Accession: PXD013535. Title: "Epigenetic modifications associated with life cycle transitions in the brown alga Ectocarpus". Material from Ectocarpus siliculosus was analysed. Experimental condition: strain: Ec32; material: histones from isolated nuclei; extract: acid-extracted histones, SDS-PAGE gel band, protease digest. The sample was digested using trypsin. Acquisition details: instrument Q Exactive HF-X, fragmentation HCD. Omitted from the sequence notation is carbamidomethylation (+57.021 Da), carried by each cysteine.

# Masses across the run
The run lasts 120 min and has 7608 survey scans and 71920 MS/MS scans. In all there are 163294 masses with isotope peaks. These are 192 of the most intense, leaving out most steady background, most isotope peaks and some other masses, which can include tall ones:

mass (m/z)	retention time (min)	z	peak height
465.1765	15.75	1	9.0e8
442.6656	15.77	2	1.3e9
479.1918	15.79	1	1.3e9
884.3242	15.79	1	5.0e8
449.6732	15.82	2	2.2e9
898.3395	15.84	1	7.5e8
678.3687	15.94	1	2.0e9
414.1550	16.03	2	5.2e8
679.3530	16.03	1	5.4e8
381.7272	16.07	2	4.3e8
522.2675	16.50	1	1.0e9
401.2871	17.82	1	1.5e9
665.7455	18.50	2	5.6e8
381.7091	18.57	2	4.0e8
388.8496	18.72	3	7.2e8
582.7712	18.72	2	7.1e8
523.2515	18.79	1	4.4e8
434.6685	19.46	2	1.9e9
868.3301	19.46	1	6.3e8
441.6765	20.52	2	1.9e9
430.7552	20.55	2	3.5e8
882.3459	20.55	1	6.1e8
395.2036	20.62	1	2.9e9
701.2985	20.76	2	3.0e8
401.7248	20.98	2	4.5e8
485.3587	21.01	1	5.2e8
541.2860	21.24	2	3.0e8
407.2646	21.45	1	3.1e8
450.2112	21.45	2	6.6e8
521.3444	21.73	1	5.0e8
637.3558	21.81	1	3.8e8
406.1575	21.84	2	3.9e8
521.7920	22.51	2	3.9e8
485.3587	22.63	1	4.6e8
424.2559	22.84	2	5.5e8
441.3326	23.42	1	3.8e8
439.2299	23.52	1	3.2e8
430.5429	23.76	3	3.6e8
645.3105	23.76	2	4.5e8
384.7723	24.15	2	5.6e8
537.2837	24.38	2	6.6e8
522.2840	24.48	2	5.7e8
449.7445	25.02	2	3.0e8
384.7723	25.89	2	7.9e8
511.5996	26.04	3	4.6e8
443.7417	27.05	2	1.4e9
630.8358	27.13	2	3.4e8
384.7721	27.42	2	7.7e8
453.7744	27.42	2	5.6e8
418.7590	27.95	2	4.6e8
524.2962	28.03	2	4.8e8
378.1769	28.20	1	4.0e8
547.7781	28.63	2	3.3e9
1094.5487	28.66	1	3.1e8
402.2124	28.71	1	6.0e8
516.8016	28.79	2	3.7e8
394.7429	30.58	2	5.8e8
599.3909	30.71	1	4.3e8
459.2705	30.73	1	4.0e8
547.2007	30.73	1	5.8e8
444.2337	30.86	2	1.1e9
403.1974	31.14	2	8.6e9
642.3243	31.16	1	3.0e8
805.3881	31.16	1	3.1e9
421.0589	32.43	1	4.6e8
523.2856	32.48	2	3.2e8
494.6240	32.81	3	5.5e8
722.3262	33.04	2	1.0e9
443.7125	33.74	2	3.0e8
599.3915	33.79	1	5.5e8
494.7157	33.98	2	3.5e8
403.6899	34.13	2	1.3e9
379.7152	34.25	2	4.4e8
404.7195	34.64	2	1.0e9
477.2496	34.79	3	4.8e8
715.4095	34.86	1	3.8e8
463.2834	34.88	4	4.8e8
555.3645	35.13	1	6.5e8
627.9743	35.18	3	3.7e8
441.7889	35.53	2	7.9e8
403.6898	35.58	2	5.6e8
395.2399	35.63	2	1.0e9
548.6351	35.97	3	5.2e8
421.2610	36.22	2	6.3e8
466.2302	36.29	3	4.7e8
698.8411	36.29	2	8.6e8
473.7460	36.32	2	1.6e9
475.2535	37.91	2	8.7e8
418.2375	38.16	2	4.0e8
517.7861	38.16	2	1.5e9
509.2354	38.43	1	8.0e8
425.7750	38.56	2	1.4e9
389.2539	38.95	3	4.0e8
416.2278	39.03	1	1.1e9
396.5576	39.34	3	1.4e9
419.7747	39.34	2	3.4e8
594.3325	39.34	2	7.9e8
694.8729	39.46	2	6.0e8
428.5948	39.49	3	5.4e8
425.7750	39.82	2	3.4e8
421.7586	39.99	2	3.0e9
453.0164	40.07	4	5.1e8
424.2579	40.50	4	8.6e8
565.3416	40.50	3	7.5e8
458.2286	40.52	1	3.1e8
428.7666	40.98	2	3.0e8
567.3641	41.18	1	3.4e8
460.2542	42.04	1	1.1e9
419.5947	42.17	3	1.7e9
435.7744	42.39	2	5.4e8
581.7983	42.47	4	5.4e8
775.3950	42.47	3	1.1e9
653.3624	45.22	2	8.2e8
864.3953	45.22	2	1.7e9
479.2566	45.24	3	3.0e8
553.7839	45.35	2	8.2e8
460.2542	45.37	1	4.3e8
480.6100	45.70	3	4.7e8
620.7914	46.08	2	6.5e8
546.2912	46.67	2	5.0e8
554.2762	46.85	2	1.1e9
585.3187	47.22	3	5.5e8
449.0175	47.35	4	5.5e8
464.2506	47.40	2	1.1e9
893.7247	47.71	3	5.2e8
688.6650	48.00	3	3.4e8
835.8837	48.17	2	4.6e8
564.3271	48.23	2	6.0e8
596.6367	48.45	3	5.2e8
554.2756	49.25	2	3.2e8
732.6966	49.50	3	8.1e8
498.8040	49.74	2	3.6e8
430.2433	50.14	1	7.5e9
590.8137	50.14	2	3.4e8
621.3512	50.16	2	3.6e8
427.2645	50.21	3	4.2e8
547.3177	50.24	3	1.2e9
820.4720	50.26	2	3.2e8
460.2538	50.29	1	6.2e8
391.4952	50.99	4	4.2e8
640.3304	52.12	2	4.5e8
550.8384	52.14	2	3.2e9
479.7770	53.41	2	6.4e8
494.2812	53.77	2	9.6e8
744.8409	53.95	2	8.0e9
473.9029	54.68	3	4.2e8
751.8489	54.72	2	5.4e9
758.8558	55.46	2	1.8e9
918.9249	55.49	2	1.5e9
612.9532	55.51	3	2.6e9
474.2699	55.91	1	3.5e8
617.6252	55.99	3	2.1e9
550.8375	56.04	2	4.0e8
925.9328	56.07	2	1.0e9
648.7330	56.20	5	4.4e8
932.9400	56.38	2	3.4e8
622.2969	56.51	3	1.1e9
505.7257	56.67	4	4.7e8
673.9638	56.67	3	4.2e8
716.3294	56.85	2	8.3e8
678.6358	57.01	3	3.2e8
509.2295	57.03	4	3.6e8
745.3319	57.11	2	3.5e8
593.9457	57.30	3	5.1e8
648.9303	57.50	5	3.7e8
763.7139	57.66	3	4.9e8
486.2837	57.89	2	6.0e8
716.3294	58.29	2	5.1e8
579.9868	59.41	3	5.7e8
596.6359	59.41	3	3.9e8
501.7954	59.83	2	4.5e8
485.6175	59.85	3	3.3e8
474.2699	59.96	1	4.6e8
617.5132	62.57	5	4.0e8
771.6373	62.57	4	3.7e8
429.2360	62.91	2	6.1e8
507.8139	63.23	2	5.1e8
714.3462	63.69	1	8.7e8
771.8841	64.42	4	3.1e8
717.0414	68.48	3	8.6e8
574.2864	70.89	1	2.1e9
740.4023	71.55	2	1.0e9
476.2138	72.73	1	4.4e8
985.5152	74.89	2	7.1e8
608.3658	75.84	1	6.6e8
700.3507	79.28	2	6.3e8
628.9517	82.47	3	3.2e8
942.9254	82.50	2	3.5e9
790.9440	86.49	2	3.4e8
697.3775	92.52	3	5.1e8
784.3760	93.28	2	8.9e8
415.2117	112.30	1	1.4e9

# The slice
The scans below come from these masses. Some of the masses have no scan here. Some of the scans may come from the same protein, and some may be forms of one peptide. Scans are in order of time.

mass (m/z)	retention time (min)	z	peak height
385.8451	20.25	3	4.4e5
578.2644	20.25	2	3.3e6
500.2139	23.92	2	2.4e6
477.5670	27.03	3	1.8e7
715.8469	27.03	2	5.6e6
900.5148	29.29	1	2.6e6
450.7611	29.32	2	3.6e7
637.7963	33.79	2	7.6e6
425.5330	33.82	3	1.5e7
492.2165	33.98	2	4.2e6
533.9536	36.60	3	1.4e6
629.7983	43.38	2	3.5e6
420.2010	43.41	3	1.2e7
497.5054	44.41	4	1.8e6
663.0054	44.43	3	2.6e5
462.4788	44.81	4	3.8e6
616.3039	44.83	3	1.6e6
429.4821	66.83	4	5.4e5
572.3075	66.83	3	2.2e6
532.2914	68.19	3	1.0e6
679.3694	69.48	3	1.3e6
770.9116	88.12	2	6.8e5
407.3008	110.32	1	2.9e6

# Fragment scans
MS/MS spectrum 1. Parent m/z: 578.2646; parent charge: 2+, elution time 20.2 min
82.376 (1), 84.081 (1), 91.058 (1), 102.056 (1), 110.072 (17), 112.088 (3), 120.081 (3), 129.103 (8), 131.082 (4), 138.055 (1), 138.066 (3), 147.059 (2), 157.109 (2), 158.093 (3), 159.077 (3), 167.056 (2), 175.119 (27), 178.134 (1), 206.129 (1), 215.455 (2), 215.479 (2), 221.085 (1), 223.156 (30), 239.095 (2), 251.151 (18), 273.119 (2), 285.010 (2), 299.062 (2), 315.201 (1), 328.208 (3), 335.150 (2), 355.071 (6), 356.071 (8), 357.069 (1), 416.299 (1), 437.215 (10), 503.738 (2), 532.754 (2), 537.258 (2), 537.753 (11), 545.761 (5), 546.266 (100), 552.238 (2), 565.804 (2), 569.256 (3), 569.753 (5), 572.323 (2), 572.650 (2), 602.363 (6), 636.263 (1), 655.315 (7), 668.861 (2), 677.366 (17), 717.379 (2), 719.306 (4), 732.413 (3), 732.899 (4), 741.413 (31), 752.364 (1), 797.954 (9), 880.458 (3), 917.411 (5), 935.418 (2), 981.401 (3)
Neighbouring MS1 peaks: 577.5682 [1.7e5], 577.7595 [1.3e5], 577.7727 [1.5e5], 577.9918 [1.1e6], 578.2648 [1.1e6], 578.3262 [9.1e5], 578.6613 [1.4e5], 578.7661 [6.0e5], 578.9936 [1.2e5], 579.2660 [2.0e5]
Shortlist:
- RAQM(+15.99)TDFDR, probability 0.90
Peak labels: [(546.266, "parent-CH4SO^2+"), (175.119, "y1"), (437.215, "y3"), (655.315, "b6-CH4SO"), (569.753, "parent-NH3^2+"), (917.411, "b8-CH4SO"), (719.306, "b6"), (981.401, "b8"), (569.256, "parent-H2O^2+"), (112.088, "imm. R-NH3"), (328.208, "a3"), (158.093, "y1-NH3"), (120.081, "imm. F"), (935.418, "y8-CH4SO"), (273.119, "y2-NH3"), (552.238, "y4"), (157.109, "y1-H2O"), (636.263, "y5-NH3")]

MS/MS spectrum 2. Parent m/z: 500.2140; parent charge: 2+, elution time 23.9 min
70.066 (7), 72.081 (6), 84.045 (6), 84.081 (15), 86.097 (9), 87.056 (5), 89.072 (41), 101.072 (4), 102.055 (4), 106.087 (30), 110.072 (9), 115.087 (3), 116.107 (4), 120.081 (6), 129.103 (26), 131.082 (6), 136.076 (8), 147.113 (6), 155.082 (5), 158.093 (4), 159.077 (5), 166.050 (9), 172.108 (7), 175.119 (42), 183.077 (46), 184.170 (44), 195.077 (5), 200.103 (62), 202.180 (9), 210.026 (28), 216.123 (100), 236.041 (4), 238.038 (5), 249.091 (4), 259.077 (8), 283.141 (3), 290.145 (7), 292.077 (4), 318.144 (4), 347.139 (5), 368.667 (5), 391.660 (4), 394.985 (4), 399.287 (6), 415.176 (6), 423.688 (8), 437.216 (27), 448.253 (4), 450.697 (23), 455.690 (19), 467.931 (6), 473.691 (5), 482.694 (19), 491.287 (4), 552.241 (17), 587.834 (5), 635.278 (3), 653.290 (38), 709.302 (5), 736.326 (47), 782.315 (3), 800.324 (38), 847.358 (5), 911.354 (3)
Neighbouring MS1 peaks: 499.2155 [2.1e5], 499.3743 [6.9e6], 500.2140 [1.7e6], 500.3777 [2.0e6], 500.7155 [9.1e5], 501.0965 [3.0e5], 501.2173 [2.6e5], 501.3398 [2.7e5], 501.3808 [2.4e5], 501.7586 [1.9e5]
Relative to scan 1, the neutral mass is about 156.10 Da lighter. The peaks in common include scan 1's y1, y3 and y4.
Shortlist:
- AQM(+15.99)TDFDR, probability 0.99
Peak labels: [(200.103, "b2"), (736.326, "y6-CH4SO"), (183.077, "b2-NH3"), (175.119, "y1"), (653.290, "y5"), (800.324, "y6"), (437.216, "y3"), (455.690, "y7-H2O^2+"), (552.241, "y4"), (172.108, "a2"), (290.145, "y2"), (84.045, "imm. Q-NH3"), (120.081, "imm. F"), (347.139, "b3"), (318.144, "y5-H2O^2+"), (391.660, "y6-H2O^2+"), (101.072, "imm. Q"), (158.093, "y1-NH3"), (283.141, "b3-CH4SO"), (782.315, "y6-H2O"), (911.354, "y7-NH3"), (635.278, "y5-H2O")]

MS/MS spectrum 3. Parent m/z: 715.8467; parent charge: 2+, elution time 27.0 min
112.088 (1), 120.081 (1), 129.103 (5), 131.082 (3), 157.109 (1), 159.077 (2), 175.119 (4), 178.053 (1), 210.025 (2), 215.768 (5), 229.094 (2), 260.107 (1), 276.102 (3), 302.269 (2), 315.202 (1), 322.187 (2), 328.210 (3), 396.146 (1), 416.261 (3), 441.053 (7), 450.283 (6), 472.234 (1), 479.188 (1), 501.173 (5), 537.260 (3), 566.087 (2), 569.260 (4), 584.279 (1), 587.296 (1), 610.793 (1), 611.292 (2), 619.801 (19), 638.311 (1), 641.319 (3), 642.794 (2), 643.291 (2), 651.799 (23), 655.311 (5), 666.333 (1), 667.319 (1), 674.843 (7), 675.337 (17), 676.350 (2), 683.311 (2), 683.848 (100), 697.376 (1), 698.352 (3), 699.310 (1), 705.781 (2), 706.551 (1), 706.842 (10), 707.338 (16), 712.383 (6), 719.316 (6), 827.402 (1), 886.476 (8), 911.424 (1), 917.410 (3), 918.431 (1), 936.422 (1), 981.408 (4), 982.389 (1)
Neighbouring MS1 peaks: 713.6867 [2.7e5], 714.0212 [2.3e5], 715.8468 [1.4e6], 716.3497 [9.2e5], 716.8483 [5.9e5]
Relative to scan 1, this peptide measures about 275.16 Da heavier. The peaks in common include scan 1's b6 and b8. Moved by the same mass: scan 1's y1 to 450.283 (y3 here), y3 to 712.383 (y5 here), y4 to 827.402 (y6 here).
Shortlist:
- RAQM(+15.99)TDFDRFK, probability 0.98
Peak labels: [(683.848, "parent-CH4SO^2+"), (707.338, "parent-NH3^2+"), (706.842, "parent-H2O^2+"), (712.383, "y5"), (450.283, "y3"), (719.316, "b6"), (129.103, "y1-H2O"), (569.260, "b9^2+"), (981.408, "b8"), (917.410, "b8-CH4SO"), (328.210, "a3"), (643.291, "b10^2+ iso1"), (642.794, "b10^2+"), (120.081, "imm. F"), (112.088, "imm. R-NH3"), (827.402, "y6"), (911.424, "y7-NH3")]

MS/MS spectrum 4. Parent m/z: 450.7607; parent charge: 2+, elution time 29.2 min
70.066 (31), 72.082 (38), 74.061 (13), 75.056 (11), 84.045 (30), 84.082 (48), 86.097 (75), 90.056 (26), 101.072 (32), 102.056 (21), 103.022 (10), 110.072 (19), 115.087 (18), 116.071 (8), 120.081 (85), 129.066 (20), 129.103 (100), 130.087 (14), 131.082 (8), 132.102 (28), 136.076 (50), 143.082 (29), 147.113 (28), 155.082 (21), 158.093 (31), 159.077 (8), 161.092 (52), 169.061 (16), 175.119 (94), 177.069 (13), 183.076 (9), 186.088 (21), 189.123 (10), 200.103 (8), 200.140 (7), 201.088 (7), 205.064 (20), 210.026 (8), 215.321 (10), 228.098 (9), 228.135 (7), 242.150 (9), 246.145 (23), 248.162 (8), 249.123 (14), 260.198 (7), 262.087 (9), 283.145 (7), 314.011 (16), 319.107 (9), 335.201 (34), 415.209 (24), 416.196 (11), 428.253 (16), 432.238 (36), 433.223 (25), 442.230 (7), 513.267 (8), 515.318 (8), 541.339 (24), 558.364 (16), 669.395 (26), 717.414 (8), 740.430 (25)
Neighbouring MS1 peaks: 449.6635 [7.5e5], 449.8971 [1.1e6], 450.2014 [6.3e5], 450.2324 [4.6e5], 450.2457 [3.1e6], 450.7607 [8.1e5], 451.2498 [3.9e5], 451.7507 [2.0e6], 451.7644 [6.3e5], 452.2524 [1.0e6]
Shortlist:
- KVAELQAAA, probability 0.99
Peak labels: [(86.097, "imm. L/I"), (161.092, "y2"), (84.082, "imm. K-NH3"), (72.082, "imm. V"), (335.201, "b6^2+"), (101.072, "imm. Q"), (84.045, "imm. E-H2O"), (143.082, "y2-H2O"), (669.395, "b6"), (90.056, "y1"), (740.430, "b7"), (541.339, "b5"), (102.056, "imm. E"), (428.253, "b4"), (442.230, "internal AELQ")]

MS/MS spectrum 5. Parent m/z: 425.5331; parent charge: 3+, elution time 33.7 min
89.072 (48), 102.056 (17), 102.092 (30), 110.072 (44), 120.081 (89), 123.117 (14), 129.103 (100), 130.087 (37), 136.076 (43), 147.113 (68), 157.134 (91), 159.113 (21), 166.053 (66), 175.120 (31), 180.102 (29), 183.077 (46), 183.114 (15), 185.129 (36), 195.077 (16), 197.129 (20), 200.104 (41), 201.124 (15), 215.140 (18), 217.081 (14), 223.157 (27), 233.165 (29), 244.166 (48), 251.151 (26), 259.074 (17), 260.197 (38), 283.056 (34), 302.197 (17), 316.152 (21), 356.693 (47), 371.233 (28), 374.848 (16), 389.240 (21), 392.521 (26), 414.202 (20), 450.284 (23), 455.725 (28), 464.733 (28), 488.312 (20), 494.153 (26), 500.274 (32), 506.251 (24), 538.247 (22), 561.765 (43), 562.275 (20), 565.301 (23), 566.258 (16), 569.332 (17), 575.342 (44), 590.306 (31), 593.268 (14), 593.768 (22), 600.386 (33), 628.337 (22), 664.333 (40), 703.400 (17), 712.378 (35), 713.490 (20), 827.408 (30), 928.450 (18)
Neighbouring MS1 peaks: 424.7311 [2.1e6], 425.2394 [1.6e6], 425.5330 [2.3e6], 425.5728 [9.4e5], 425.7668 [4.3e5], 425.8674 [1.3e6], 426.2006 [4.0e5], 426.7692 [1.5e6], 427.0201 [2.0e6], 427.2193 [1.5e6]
Compared with scan 3, this peptide measures about 156.10 Da lighter. The peaks in common include scan 3's y3, y5 and y6.
Shortlist:
- AQM(+15.99)TDFDRFK, probability 0.99
Peak labels: [(129.103, "y1-H2O"), (120.081, "imm. F"), (147.113, "y1"), (356.693, "y5^2+"), (183.077, "b2-NH3"), (200.104, "b2"), (130.087, "y1-NH3"), (712.378, "y5"), (827.408, "y6"), (464.733, "y7^2+"), (455.725, "y7-H2O^2+"), (506.251, "y8-CH4SO^2+"), (450.284, "y3"), (565.301, "y4"), (538.247, "y8^2+"), (593.768, "y9-NH3^2+"), (414.202, "y6^2+"), (928.450, "y7"), (593.268, "y9-H2O^2+")]

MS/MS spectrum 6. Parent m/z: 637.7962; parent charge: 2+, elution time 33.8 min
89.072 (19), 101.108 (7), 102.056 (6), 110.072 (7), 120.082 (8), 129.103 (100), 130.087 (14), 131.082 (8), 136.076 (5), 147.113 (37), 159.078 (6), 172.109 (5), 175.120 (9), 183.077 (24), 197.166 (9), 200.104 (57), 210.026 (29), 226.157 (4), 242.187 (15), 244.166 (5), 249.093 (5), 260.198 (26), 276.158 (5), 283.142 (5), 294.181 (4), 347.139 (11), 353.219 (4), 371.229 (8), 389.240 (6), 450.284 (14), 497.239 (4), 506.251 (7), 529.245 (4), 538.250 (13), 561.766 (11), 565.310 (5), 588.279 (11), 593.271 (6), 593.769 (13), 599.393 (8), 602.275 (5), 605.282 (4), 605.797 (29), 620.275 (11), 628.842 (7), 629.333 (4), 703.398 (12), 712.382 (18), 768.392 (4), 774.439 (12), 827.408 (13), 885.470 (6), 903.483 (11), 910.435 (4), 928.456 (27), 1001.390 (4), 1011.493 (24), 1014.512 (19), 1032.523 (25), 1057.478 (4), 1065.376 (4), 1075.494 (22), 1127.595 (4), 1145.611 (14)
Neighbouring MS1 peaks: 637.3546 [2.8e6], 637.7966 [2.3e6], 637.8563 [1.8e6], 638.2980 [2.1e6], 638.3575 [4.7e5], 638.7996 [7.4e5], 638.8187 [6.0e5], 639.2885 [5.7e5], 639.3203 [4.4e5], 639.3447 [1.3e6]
Same neutral mass as scan 5, in a different charge state and at about the same time. Shared peaks include that scan's b2, y1, y3, y4, y5, y6, y7 and y8^2+.
Shortlist:
- AQM(+15.99)TDFDRFK, probability 0.99
Peak labels: [(129.103, "y1-H2O"), (200.104, "b2"), (147.113, "y1"), (605.797, "parent-CH4SO^2+"), (928.456, "y7"), (183.077, "b2-NH3"), (1011.493, "y8-CH4SO"), (1075.494, "y8"), (712.382, "y5"), (130.087, "y1-NH3"), (450.284, "y3"), (827.408, "y6"), (593.769, "y9-NH3^2+"), (538.250, "y8^2+"), (347.139, "b3"), (120.082, "imm. F"), (101.108, "imm. K"), (506.251, "y8-CH4SO^2+"), (593.271, "y9-H2O^2+"), (602.275, "y9^2+"), (172.109, "a2"), (283.142, "b3-CH4SO"), (565.310, "y4"), (294.181, "y2"), (1057.478, "y8-H2O"), (529.245, "y8-H2O^2+")]
Likely co-fragmented peptide: KLEEAGASVELK/2 at m/z 637.35, with b2 242.187, y2 260.198, b3 371.229, y3 389.240, y7 703.398, y8 774.439, b9 885.470, y9 903.483, b10 1014.512, y10 1032.523, b11 1127.595, y11 1145.611

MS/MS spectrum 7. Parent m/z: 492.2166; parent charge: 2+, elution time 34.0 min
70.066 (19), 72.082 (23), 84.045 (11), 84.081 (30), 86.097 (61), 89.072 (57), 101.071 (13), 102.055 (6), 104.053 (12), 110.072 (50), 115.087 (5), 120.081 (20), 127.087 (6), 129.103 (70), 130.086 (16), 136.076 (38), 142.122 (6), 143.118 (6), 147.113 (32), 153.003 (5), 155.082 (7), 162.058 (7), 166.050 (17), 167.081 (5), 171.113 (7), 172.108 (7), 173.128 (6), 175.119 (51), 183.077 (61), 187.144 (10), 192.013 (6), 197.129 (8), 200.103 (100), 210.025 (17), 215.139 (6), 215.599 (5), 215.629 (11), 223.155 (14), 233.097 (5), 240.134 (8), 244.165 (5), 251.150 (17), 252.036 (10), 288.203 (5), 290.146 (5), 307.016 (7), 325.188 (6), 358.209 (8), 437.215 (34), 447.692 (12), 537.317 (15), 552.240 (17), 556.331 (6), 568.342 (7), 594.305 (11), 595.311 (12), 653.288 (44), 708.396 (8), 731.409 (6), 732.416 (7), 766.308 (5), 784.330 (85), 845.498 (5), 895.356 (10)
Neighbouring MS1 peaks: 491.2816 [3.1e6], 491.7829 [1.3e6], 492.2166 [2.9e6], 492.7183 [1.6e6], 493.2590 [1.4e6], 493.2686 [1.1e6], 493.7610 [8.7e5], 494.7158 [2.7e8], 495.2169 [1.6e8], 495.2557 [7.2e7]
Relative to scan 2, the neutral mass is about 15.99 Da lighter. Shared peaks include scan 2's b2, y1, y2, y3, y4 and y5. Shifted by that mass: that scan's y6 to 784.330.
Shortlist:
- AQMTDFDR, probability 0.99
Peak labels: [(200.103, "b2"), (784.330, "y6"), (183.077, "b2-NH3"), (175.119, "y1"), (653.288, "y5"), (437.215, "y3"), (120.081, "imm. F"), (552.240, "y4"), (101.071, "imm. Q"), (104.053, "imm. M"), (447.692, "y7-H2O^2+"), (84.045, "imm. Q-NH3"), (895.356, "y7-NH3"), (172.108, "a2"), (290.146, "y2")]

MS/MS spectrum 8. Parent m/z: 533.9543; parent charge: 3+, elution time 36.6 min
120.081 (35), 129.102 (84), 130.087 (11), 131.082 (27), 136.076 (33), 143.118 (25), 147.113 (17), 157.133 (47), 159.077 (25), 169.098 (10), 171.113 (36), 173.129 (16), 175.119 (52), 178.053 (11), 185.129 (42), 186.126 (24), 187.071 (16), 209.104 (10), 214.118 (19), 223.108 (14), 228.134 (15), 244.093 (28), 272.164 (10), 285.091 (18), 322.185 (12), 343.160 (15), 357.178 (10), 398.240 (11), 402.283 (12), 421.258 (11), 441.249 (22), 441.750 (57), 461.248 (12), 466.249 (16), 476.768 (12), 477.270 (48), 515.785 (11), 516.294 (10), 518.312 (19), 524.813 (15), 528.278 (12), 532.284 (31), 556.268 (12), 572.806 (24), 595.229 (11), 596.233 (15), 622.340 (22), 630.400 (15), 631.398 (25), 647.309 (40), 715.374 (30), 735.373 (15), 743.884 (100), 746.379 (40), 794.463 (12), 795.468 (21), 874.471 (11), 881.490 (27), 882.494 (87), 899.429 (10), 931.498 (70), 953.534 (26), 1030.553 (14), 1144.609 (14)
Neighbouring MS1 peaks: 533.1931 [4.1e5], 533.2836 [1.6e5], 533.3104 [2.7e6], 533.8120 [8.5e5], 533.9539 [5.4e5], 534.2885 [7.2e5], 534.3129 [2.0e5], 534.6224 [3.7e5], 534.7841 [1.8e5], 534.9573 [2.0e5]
Shortlist:
- LGGEVNVGKVDATANR, probability 0.99
Peak labels: [(743.884, "y15^2+"), (931.498, "y9"), (175.119, "y1"), (477.270, "b10^2+"), (647.309, "y6"), (746.379, "y7"), (171.113, "b2"), (532.284, "y5"), (715.374, "y14^2+"), (244.093, "internal GGE"), (953.534, "b10"), (143.118, "a2"), (159.077, "internal GE-CO"), (572.806, "y11^2+"), (622.340, "y12^2+"), (214.118, "internal VN"), (187.071, "internal GE"), (466.249, "y9^2+"), (343.160, "internal EVN"), (735.373, "y15-NH3^2+"), (228.134, "b3"), (1030.553, "y10"), (1144.609, "y11"), (528.278, "parent-NH3^3+"), (461.248, "y4"), (515.785, "y10^2+"), (874.471, "y8"), (357.178, "b4")]

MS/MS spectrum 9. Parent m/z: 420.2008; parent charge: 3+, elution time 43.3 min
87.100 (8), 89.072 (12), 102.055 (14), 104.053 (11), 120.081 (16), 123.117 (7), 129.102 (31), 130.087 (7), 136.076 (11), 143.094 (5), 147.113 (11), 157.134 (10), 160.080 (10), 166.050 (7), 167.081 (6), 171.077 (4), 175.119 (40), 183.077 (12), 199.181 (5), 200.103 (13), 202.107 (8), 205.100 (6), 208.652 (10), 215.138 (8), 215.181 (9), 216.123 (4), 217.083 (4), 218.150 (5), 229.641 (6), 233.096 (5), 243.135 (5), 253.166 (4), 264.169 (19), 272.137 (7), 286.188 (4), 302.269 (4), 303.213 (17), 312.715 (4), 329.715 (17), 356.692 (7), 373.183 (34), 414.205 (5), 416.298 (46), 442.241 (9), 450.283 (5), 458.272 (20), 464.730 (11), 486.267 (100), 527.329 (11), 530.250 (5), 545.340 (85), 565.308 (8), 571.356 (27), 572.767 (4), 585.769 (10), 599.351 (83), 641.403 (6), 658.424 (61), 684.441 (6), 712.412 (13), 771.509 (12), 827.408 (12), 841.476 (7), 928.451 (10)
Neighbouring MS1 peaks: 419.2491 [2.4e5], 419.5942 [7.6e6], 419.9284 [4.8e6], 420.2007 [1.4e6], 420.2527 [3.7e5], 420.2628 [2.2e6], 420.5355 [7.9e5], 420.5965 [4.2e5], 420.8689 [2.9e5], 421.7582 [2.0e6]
Relative to scan 5, this peptide measures about 16.00 Da lighter. Shared peaks include scan 5's y1, y3, y4, y5^2+, y6, y6^2+, y7 and y7^2+. Moved by the same mass, divided by the ion's charge: scan 5's y8^2+ to 530.250.
Shortlist:
- AQMTDFDRFK, probability 0.90
Peak labels: [(129.102, "y1-H2O"), (120.081, "imm. F"), (200.103, "b2"), (183.077, "b2-NH3"), (827.408, "y6"), (104.053, "imm. M"), (147.113, "y1"), (464.730, "y7^2+"), (585.769, "y9-NH3^2+"), (928.451, "y7"), (565.308, "y4"), (130.087, "y1-NH3"), (356.692, "y5^2+"), (530.250, "y8^2+"), (450.283, "y3"), (414.205, "y6^2+")]
Likely co-fragmented peptide: RDTLLLELKR/3 at m/z 419.59, with y1 175.119, b2 272.137, y2 303.213, b3 373.183, y3 416.298, b4 486.267, y4 545.340, b5 599.351, y5 658.424, y6 771.509, b7 841.476

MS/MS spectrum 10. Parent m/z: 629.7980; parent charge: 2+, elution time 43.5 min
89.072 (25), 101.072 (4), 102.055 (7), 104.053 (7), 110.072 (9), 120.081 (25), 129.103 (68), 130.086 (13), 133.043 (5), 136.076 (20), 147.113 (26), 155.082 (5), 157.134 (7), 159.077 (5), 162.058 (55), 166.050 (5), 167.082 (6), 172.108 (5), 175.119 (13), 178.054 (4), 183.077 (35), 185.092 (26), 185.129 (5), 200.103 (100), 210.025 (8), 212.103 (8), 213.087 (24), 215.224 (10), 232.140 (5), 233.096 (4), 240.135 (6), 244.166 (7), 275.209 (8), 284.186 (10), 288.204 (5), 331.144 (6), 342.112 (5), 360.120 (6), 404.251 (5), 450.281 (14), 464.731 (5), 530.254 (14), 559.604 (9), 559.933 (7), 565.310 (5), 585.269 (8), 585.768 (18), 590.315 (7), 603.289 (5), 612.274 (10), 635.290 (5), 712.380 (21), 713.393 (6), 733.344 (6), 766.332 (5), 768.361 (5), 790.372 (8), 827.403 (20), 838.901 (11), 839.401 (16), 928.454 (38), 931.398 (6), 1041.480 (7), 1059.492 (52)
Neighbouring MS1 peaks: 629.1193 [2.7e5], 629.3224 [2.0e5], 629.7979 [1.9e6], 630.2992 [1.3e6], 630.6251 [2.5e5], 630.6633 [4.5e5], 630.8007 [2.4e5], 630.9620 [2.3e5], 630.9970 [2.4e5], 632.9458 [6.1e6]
Same neutral mass as scan 9, in a different charge state and at about the same time. Shared peaks include that scan's b2, y1, y3, y4, y6, y7, y7^2+ and y8^2+.
Shortlist:
- AQMTDFDRFK, probability 0.99
Peak labels: [(200.103, "b2"), (129.103, "y1-H2O"), (1059.492, "y8"), (928.454, "y7"), (183.077, "b2-NH3"), (147.113, "y1"), (120.081, "imm. F"), (712.380, "y5"), (827.403, "y6"), (585.768, "y9-NH3^2+"), (450.281, "y3"), (530.254, "y8^2+"), (130.086, "y1-NH3"), (585.269, "y9-H2O^2+"), (1041.480, "y8-H2O"), (104.053, "imm. M"), (331.144, "b3"), (172.108, "a2"), (464.731, "y7^2+"), (565.310, "y4"), (233.096, "internal MT"), (101.072, "imm. Q")]

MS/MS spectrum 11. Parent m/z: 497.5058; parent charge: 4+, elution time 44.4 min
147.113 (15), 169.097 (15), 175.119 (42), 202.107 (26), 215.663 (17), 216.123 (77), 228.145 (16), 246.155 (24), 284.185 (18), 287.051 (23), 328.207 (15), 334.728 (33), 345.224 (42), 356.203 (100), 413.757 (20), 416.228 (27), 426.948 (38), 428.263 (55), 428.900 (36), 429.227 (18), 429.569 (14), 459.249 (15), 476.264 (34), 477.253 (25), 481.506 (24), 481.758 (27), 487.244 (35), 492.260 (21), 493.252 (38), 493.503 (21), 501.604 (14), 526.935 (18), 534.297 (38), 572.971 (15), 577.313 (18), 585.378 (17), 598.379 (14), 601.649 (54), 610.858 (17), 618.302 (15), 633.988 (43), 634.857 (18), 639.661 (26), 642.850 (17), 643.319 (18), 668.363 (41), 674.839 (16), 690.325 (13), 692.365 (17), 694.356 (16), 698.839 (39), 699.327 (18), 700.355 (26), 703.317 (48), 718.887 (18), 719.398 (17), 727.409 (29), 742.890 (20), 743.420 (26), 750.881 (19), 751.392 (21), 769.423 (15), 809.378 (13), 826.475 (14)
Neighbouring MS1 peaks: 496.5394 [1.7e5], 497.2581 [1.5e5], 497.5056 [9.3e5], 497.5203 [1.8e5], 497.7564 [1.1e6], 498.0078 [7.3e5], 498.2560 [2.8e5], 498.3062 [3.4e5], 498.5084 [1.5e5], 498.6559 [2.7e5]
Shortlist:
- RAQMTDFDRFKVM(+15.99)VAR, probability 0.99
Peak labels: [(356.203, "b3"), (428.263, "y4-CH4SO"), (703.317, "b6"), (345.224, "y3"), (175.119, "y1"), (668.363, "y11-CH4SO^2+"), (698.839, "b11^2+"), (493.252, "parent-NH3^4+"), (428.900, "y10^3+"), (487.244, "b4"), (481.758, "parent-CH4SO^4+ iso1"), (700.355, "y11^2+"), (481.506, "parent-CH4SO^4+"), (246.155, "y2"), (492.260, "y4"), (493.503, "parent-NH3^4+ iso1"), (750.881, "y12^2+"), (718.887, "y12-CH4SO^2+"), (642.850, "y10^2+"), (228.145, "b2"), (328.207, "a3"), (459.249, "a4"), (690.325, "b11-NH3^2+")]

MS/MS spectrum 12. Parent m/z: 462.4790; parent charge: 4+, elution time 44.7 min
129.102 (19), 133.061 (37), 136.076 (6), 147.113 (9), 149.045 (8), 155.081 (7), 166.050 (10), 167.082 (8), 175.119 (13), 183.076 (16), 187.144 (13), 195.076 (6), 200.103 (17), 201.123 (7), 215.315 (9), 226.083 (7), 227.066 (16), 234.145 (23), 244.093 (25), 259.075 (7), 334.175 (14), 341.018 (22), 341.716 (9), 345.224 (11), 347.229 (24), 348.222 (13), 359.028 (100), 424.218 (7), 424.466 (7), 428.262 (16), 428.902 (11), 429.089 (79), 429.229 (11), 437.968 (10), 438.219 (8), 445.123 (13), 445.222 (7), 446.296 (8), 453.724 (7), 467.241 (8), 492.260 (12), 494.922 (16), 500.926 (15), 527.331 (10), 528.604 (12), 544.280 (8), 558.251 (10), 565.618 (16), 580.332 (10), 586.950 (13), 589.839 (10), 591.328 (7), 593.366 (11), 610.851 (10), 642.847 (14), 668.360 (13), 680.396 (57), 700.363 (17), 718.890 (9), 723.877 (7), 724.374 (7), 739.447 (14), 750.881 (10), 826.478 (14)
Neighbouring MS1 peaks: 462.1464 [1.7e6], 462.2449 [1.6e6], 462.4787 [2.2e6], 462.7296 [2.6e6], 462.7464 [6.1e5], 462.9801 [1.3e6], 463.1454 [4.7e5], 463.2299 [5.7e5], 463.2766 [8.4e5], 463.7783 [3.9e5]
Compared with scan 11, this peptide measures about 140.11 Da lighter. The peaks in common include that scan's y1, y3, y4, y10^2+, y10^3+, y11^2+ and y12^2+.
Shortlist:
- AQM(+15.99)TDFDRFKVM(+15.99)VAR, probability 0.99
Peak labels: [(200.103, "b2"), (700.363, "y11^2+"), (428.262, "y4-CH4SO"), (183.076, "b2-NH3"), (500.926, "y12^3+"), (642.847, "y10^2+"), (175.119, "y1"), (668.360, "y11-CH4SO^2+"), (492.260, "y4"), (345.224, "y3"), (428.902, "y10^3+"), (610.851, "y10-CH4SO^2+"), (527.331, "y5-CH4SO"), (750.881, "y12^2+"), (718.890, "y12-CH4SO^2+"), (467.241, "y11^3+"), (591.328, "y5")]
Likely co-fragmented peptide: DQSFVLSK/2 at m/z 462.24, with y1 147.113, y2 234.145, b2 244.093, y3 347.229, y4 446.296, y5 593.366, y6 680.396

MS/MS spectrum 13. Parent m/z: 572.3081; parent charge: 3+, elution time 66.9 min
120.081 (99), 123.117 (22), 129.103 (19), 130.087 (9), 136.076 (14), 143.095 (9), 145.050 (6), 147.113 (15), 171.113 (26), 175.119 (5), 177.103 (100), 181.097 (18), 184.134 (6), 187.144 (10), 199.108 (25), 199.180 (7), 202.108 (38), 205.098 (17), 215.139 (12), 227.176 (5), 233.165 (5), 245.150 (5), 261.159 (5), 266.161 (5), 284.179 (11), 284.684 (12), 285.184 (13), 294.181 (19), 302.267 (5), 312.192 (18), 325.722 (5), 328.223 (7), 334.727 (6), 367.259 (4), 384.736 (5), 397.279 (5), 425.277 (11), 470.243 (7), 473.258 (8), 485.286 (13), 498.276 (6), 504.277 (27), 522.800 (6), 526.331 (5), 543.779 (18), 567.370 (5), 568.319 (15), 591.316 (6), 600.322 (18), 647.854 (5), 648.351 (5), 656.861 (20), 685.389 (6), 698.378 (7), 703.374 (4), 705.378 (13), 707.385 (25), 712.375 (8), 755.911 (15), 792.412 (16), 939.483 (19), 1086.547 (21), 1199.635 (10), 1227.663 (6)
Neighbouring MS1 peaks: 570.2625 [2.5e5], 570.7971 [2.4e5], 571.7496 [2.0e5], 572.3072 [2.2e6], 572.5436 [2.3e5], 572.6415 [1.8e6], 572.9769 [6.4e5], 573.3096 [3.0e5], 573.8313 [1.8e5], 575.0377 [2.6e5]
Shortlist:
- GFPTLLFFSHGNLHK, probability 0.99
Peak labels: [(177.103, "a2"), (120.081, "imm. F"), (504.277, "y13^3+"), (171.113, "internal PT-CO"), (707.385, "y12^2+"), (199.108, "internal PT"), (1086.547, "y9"), (656.861, "y11^2+"), (939.483, "y8"), (129.103, "y1-H2O"), (294.181, "internal PTL-H2O"), (312.192, "internal PTL"), (543.779, "y9^2+"), (600.322, "y10^2+"), (181.097, "internal PT-H2O"), (205.098, "b2"), (792.412, "y7"), (755.911, "y13^2+"), (147.113, "y1"), (568.319, "y5"), (705.378, "y6"), (215.139, "internal TL"), (425.277, "internal PTLL"), (187.144, "internal TL-CO"), (1199.635, "y10"), (130.087, "y1-NH3"), (328.223, "internal TLL"), (199.180, "internal LL-CO"), (698.378, "y12-H2O^2+"), (470.243, "y8^2+"), (591.316, "y10-H2O^2+"), (498.276, "b5-H2O"), (266.161, "y2-H2O"), (227.176, "internal LL"), (648.351, "y11-NH3^2+"), (233.165, "internal LF-CO"), (261.159, "internal LF"), (647.854, "y11-H2O^2+")]

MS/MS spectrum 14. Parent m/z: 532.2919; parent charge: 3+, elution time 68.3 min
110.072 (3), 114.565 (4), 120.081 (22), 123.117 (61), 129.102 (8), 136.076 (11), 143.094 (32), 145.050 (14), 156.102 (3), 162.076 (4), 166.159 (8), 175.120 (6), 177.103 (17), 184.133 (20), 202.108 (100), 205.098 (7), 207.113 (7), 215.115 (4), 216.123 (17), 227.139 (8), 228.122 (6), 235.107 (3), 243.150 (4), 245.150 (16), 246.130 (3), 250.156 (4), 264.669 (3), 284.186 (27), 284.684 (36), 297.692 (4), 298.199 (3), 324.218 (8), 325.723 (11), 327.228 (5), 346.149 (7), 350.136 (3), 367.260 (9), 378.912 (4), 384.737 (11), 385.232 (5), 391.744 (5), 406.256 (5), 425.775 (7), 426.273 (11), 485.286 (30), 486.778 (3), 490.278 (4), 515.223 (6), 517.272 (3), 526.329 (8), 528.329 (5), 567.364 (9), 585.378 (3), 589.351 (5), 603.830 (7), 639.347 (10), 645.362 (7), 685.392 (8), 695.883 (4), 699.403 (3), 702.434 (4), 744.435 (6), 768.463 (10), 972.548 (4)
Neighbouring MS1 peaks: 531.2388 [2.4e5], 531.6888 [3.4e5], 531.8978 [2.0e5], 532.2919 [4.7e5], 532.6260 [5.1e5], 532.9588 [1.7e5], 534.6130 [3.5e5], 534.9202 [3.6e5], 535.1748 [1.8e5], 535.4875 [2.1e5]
Shortlist:
- GFLAAYDLVKDQVR, probability 0.99
Peak labels: [(120.081, "imm. F"), (177.103, "a2"), (136.076, "imm. Y"), (639.347, "y11^2+"), (205.098, "b2"), (645.362, "y5"), (603.830, "y10^2+"), (175.120, "y1"), (744.435, "y6"), (695.883, "y12^2+"), (972.548, "y8"), (517.272, "y4"), (486.778, "y8^2+")]

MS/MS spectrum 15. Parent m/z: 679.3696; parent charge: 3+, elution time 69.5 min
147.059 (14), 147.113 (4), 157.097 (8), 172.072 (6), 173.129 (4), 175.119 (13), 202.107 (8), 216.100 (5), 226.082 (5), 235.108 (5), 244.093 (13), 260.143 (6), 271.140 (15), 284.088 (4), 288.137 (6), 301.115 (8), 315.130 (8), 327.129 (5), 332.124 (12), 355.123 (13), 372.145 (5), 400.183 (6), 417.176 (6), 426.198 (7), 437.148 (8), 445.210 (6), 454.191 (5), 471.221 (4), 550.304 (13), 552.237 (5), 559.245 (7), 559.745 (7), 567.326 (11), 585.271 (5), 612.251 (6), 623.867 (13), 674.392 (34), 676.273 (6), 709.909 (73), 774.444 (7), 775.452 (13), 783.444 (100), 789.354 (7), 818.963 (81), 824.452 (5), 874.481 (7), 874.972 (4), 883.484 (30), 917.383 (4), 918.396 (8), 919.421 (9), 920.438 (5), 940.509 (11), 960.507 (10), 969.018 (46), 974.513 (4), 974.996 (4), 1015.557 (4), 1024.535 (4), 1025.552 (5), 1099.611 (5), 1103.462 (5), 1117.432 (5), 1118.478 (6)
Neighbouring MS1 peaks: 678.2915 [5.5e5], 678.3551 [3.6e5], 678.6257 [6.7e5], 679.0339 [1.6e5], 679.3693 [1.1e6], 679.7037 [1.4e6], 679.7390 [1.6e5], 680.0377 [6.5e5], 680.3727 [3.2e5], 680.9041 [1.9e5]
Shortlist:
- VGNEAFATLTTRPGVSIFR, probability 0.99
Peak labels: [(783.444, "y14^2+"), (818.963, "y15^2+"), (709.909, "y13^2+"), (969.018, "y18^2+"), (674.392, "y12^2+"), (883.484, "y16^2+"), (271.140, "b3"), (623.867, "y11^2+"), (175.119, "y1"), (244.093, "internal NE"), (775.452, "y7"), (567.326, "y10^2+"), (940.509, "y17^2+"), (960.507, "y18-NH3^2+"), (301.115, "internal GNE"), (157.097, "b2"), (315.130, "internal NEA"), (874.481, "y16-H2O^2+"), (774.444, "y14-H2O^2+"), (400.183, "b4"), (172.072, "internal GN"), (226.082, "internal NE-H2O"), (454.191, "b5-NH3"), (216.100, "internal NE-CO"), (471.221, "b5"), (874.972, "y16-NH3^2+")]

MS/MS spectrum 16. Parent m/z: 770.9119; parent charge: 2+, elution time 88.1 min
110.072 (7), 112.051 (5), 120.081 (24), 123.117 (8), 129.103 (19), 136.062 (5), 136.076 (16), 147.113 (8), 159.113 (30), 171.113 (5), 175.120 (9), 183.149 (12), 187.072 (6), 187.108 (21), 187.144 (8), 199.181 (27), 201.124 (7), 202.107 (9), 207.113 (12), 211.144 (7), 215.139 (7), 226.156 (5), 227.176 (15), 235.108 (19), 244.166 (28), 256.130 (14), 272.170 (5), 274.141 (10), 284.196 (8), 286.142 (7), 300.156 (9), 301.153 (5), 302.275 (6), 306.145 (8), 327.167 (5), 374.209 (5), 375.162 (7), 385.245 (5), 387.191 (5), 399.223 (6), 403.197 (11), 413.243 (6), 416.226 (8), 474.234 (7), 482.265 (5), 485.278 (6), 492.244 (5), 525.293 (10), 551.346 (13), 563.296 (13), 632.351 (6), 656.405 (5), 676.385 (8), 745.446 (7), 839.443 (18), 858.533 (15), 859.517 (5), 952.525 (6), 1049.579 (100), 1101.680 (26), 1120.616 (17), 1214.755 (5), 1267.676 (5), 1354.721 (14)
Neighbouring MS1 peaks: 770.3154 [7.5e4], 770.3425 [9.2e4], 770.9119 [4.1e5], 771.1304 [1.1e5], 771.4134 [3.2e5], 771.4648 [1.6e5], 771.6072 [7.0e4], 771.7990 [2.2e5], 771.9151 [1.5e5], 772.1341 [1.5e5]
Shortlist:
- SVSFAPIYLFGSPR, probability 0.99
Peak labels: [(1049.579, "y9"), (159.113, "a2"), (120.081, "imm. F"), (187.108, "b2"), (235.108, "internal SF"), (839.443, "y7"), (1120.616, "y10"), (136.076, "imm. Y"), (256.130, "b3-H2O"), (1354.721, "y12"), (563.296, "y5"), (207.113, "internal SF-CO"), (183.149, "internal PI-CO"), (403.197, "b4-H2O"), (274.141, "b3"), (525.293, "y9^2+"), (175.120, "y1"), (416.226, "y4"), (676.385, "y6"), (306.145, "internal SFA"), (474.234, "b5-H2O"), (211.144, "internal PI"), (952.525, "y8"), (272.170, "y2"), (492.244, "b5"), (1267.676, "y11"), (374.209, "internal PIY")]

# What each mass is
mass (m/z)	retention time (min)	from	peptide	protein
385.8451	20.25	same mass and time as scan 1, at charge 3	RAQM(+15.99)TDFDR	Large ribosomal subunit protein eL14 domain-containing protein (D7FI71)
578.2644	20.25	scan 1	RAQM(+15.99)TDFDR	Large ribosomal subunit protein eL14 domain-containing protein (D7FI71)
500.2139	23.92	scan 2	AQM(+15.99)TDFDR	Large ribosomal subunit protein eL14 domain-containing protein (D7FI71)
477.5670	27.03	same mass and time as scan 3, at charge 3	RAQM(+15.99)TDFDRFK	Large ribosomal subunit protein eL14 domain-containing protein (D7FI71)
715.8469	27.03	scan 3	RAQM(+15.99)TDFDRFK	Large ribosomal subunit protein eL14 domain-containing protein (D7FI71)
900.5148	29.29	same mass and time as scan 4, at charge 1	KVAELQAAA	Large ribosomal subunit protein eL14 domain-containing protein (D7FI71)
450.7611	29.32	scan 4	KVAELQAAA	Large ribosomal subunit protein eL14 domain-containing protein (D7FI71)
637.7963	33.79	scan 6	AQM(+15.99)TDFDRFK	Large ribosomal subunit protein eL14 domain-containing protein (D7FI71)
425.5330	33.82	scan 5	AQM(+15.99)TDFDRFK	Large ribosomal subunit protein eL14 domain-containing protein (D7FI71)
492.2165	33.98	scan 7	AQMTDFDR	Large ribosomal subunit protein eL14 domain-containing protein (D7FI71)
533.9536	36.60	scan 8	LGGEVNVGKVDATANR	Protein disulfide-isomerase (D8LB12)
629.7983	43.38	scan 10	AQMTDFDRFK	Large ribosomal subunit protein eL14 domain-containing protein (D7FI71)
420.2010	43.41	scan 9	AQMTDFDRFK	Large ribosomal subunit protein eL14 domain-containing protein (D7FI71)
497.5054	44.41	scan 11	RAQMTDFDRFKVM(+15.99)VAR	Large ribosomal subunit protein eL14 domain-containing protein (D7FI71)
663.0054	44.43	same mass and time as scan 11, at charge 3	RAQMTDFDRFKVM(+15.99)VAR	Large ribosomal subunit protein eL14 domain-containing protein (D7FI71)
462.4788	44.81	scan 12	AQM(+15.99)TDFDRFKVM(+15.99)VAR	Large ribosomal subunit protein eL14 domain-containing protein (D7FI71)
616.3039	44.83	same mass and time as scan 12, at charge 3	AQM(+15.99)TDFDRFKVM(+15.99)VAR	Large ribosomal subunit protein eL14 domain-containing protein (D7FI71)
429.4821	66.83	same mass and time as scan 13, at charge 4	GFPTLLFFSHGNLHK	Protein disulfide-isomerase (D8LB12)
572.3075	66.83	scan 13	GFPTLLFFSHGNLHK	Protein disulfide-isomerase (D8LB12)
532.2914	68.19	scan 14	GFLAAYDLVKDQVR	Lipase (D8LBM6)
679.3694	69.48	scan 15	VGNEAFATLTTRPGVSIFR	Lipase (D8LBM6)
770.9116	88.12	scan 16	SVSFAPIYLFGSPR	Lipase (D8LBM6)
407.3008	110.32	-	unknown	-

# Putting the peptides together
- Scans 1, 2, 3, 4, 5, 6, 7, 9, 10, 11 and 12: 7 peptides of Large ribosomal subunit protein eL14 domain-containing protein (Esi_0118_0023, D7FI71). These scans cover residues 101-116 and 126-134 of its 134 residues.
- Scans 8 and 13: 2 peptides of Protein disulfide-isomerase (Esi_0000_0146, D8LB12). These scans cover residues 126-141 and 151-165 of its 258 residues.
- Scans 14, 15 and 16: 3 peptides of Lipase (Esi_0000_0546, D8LBM6). These scans cover residues 193-206 and 253-285 of its 383 residues.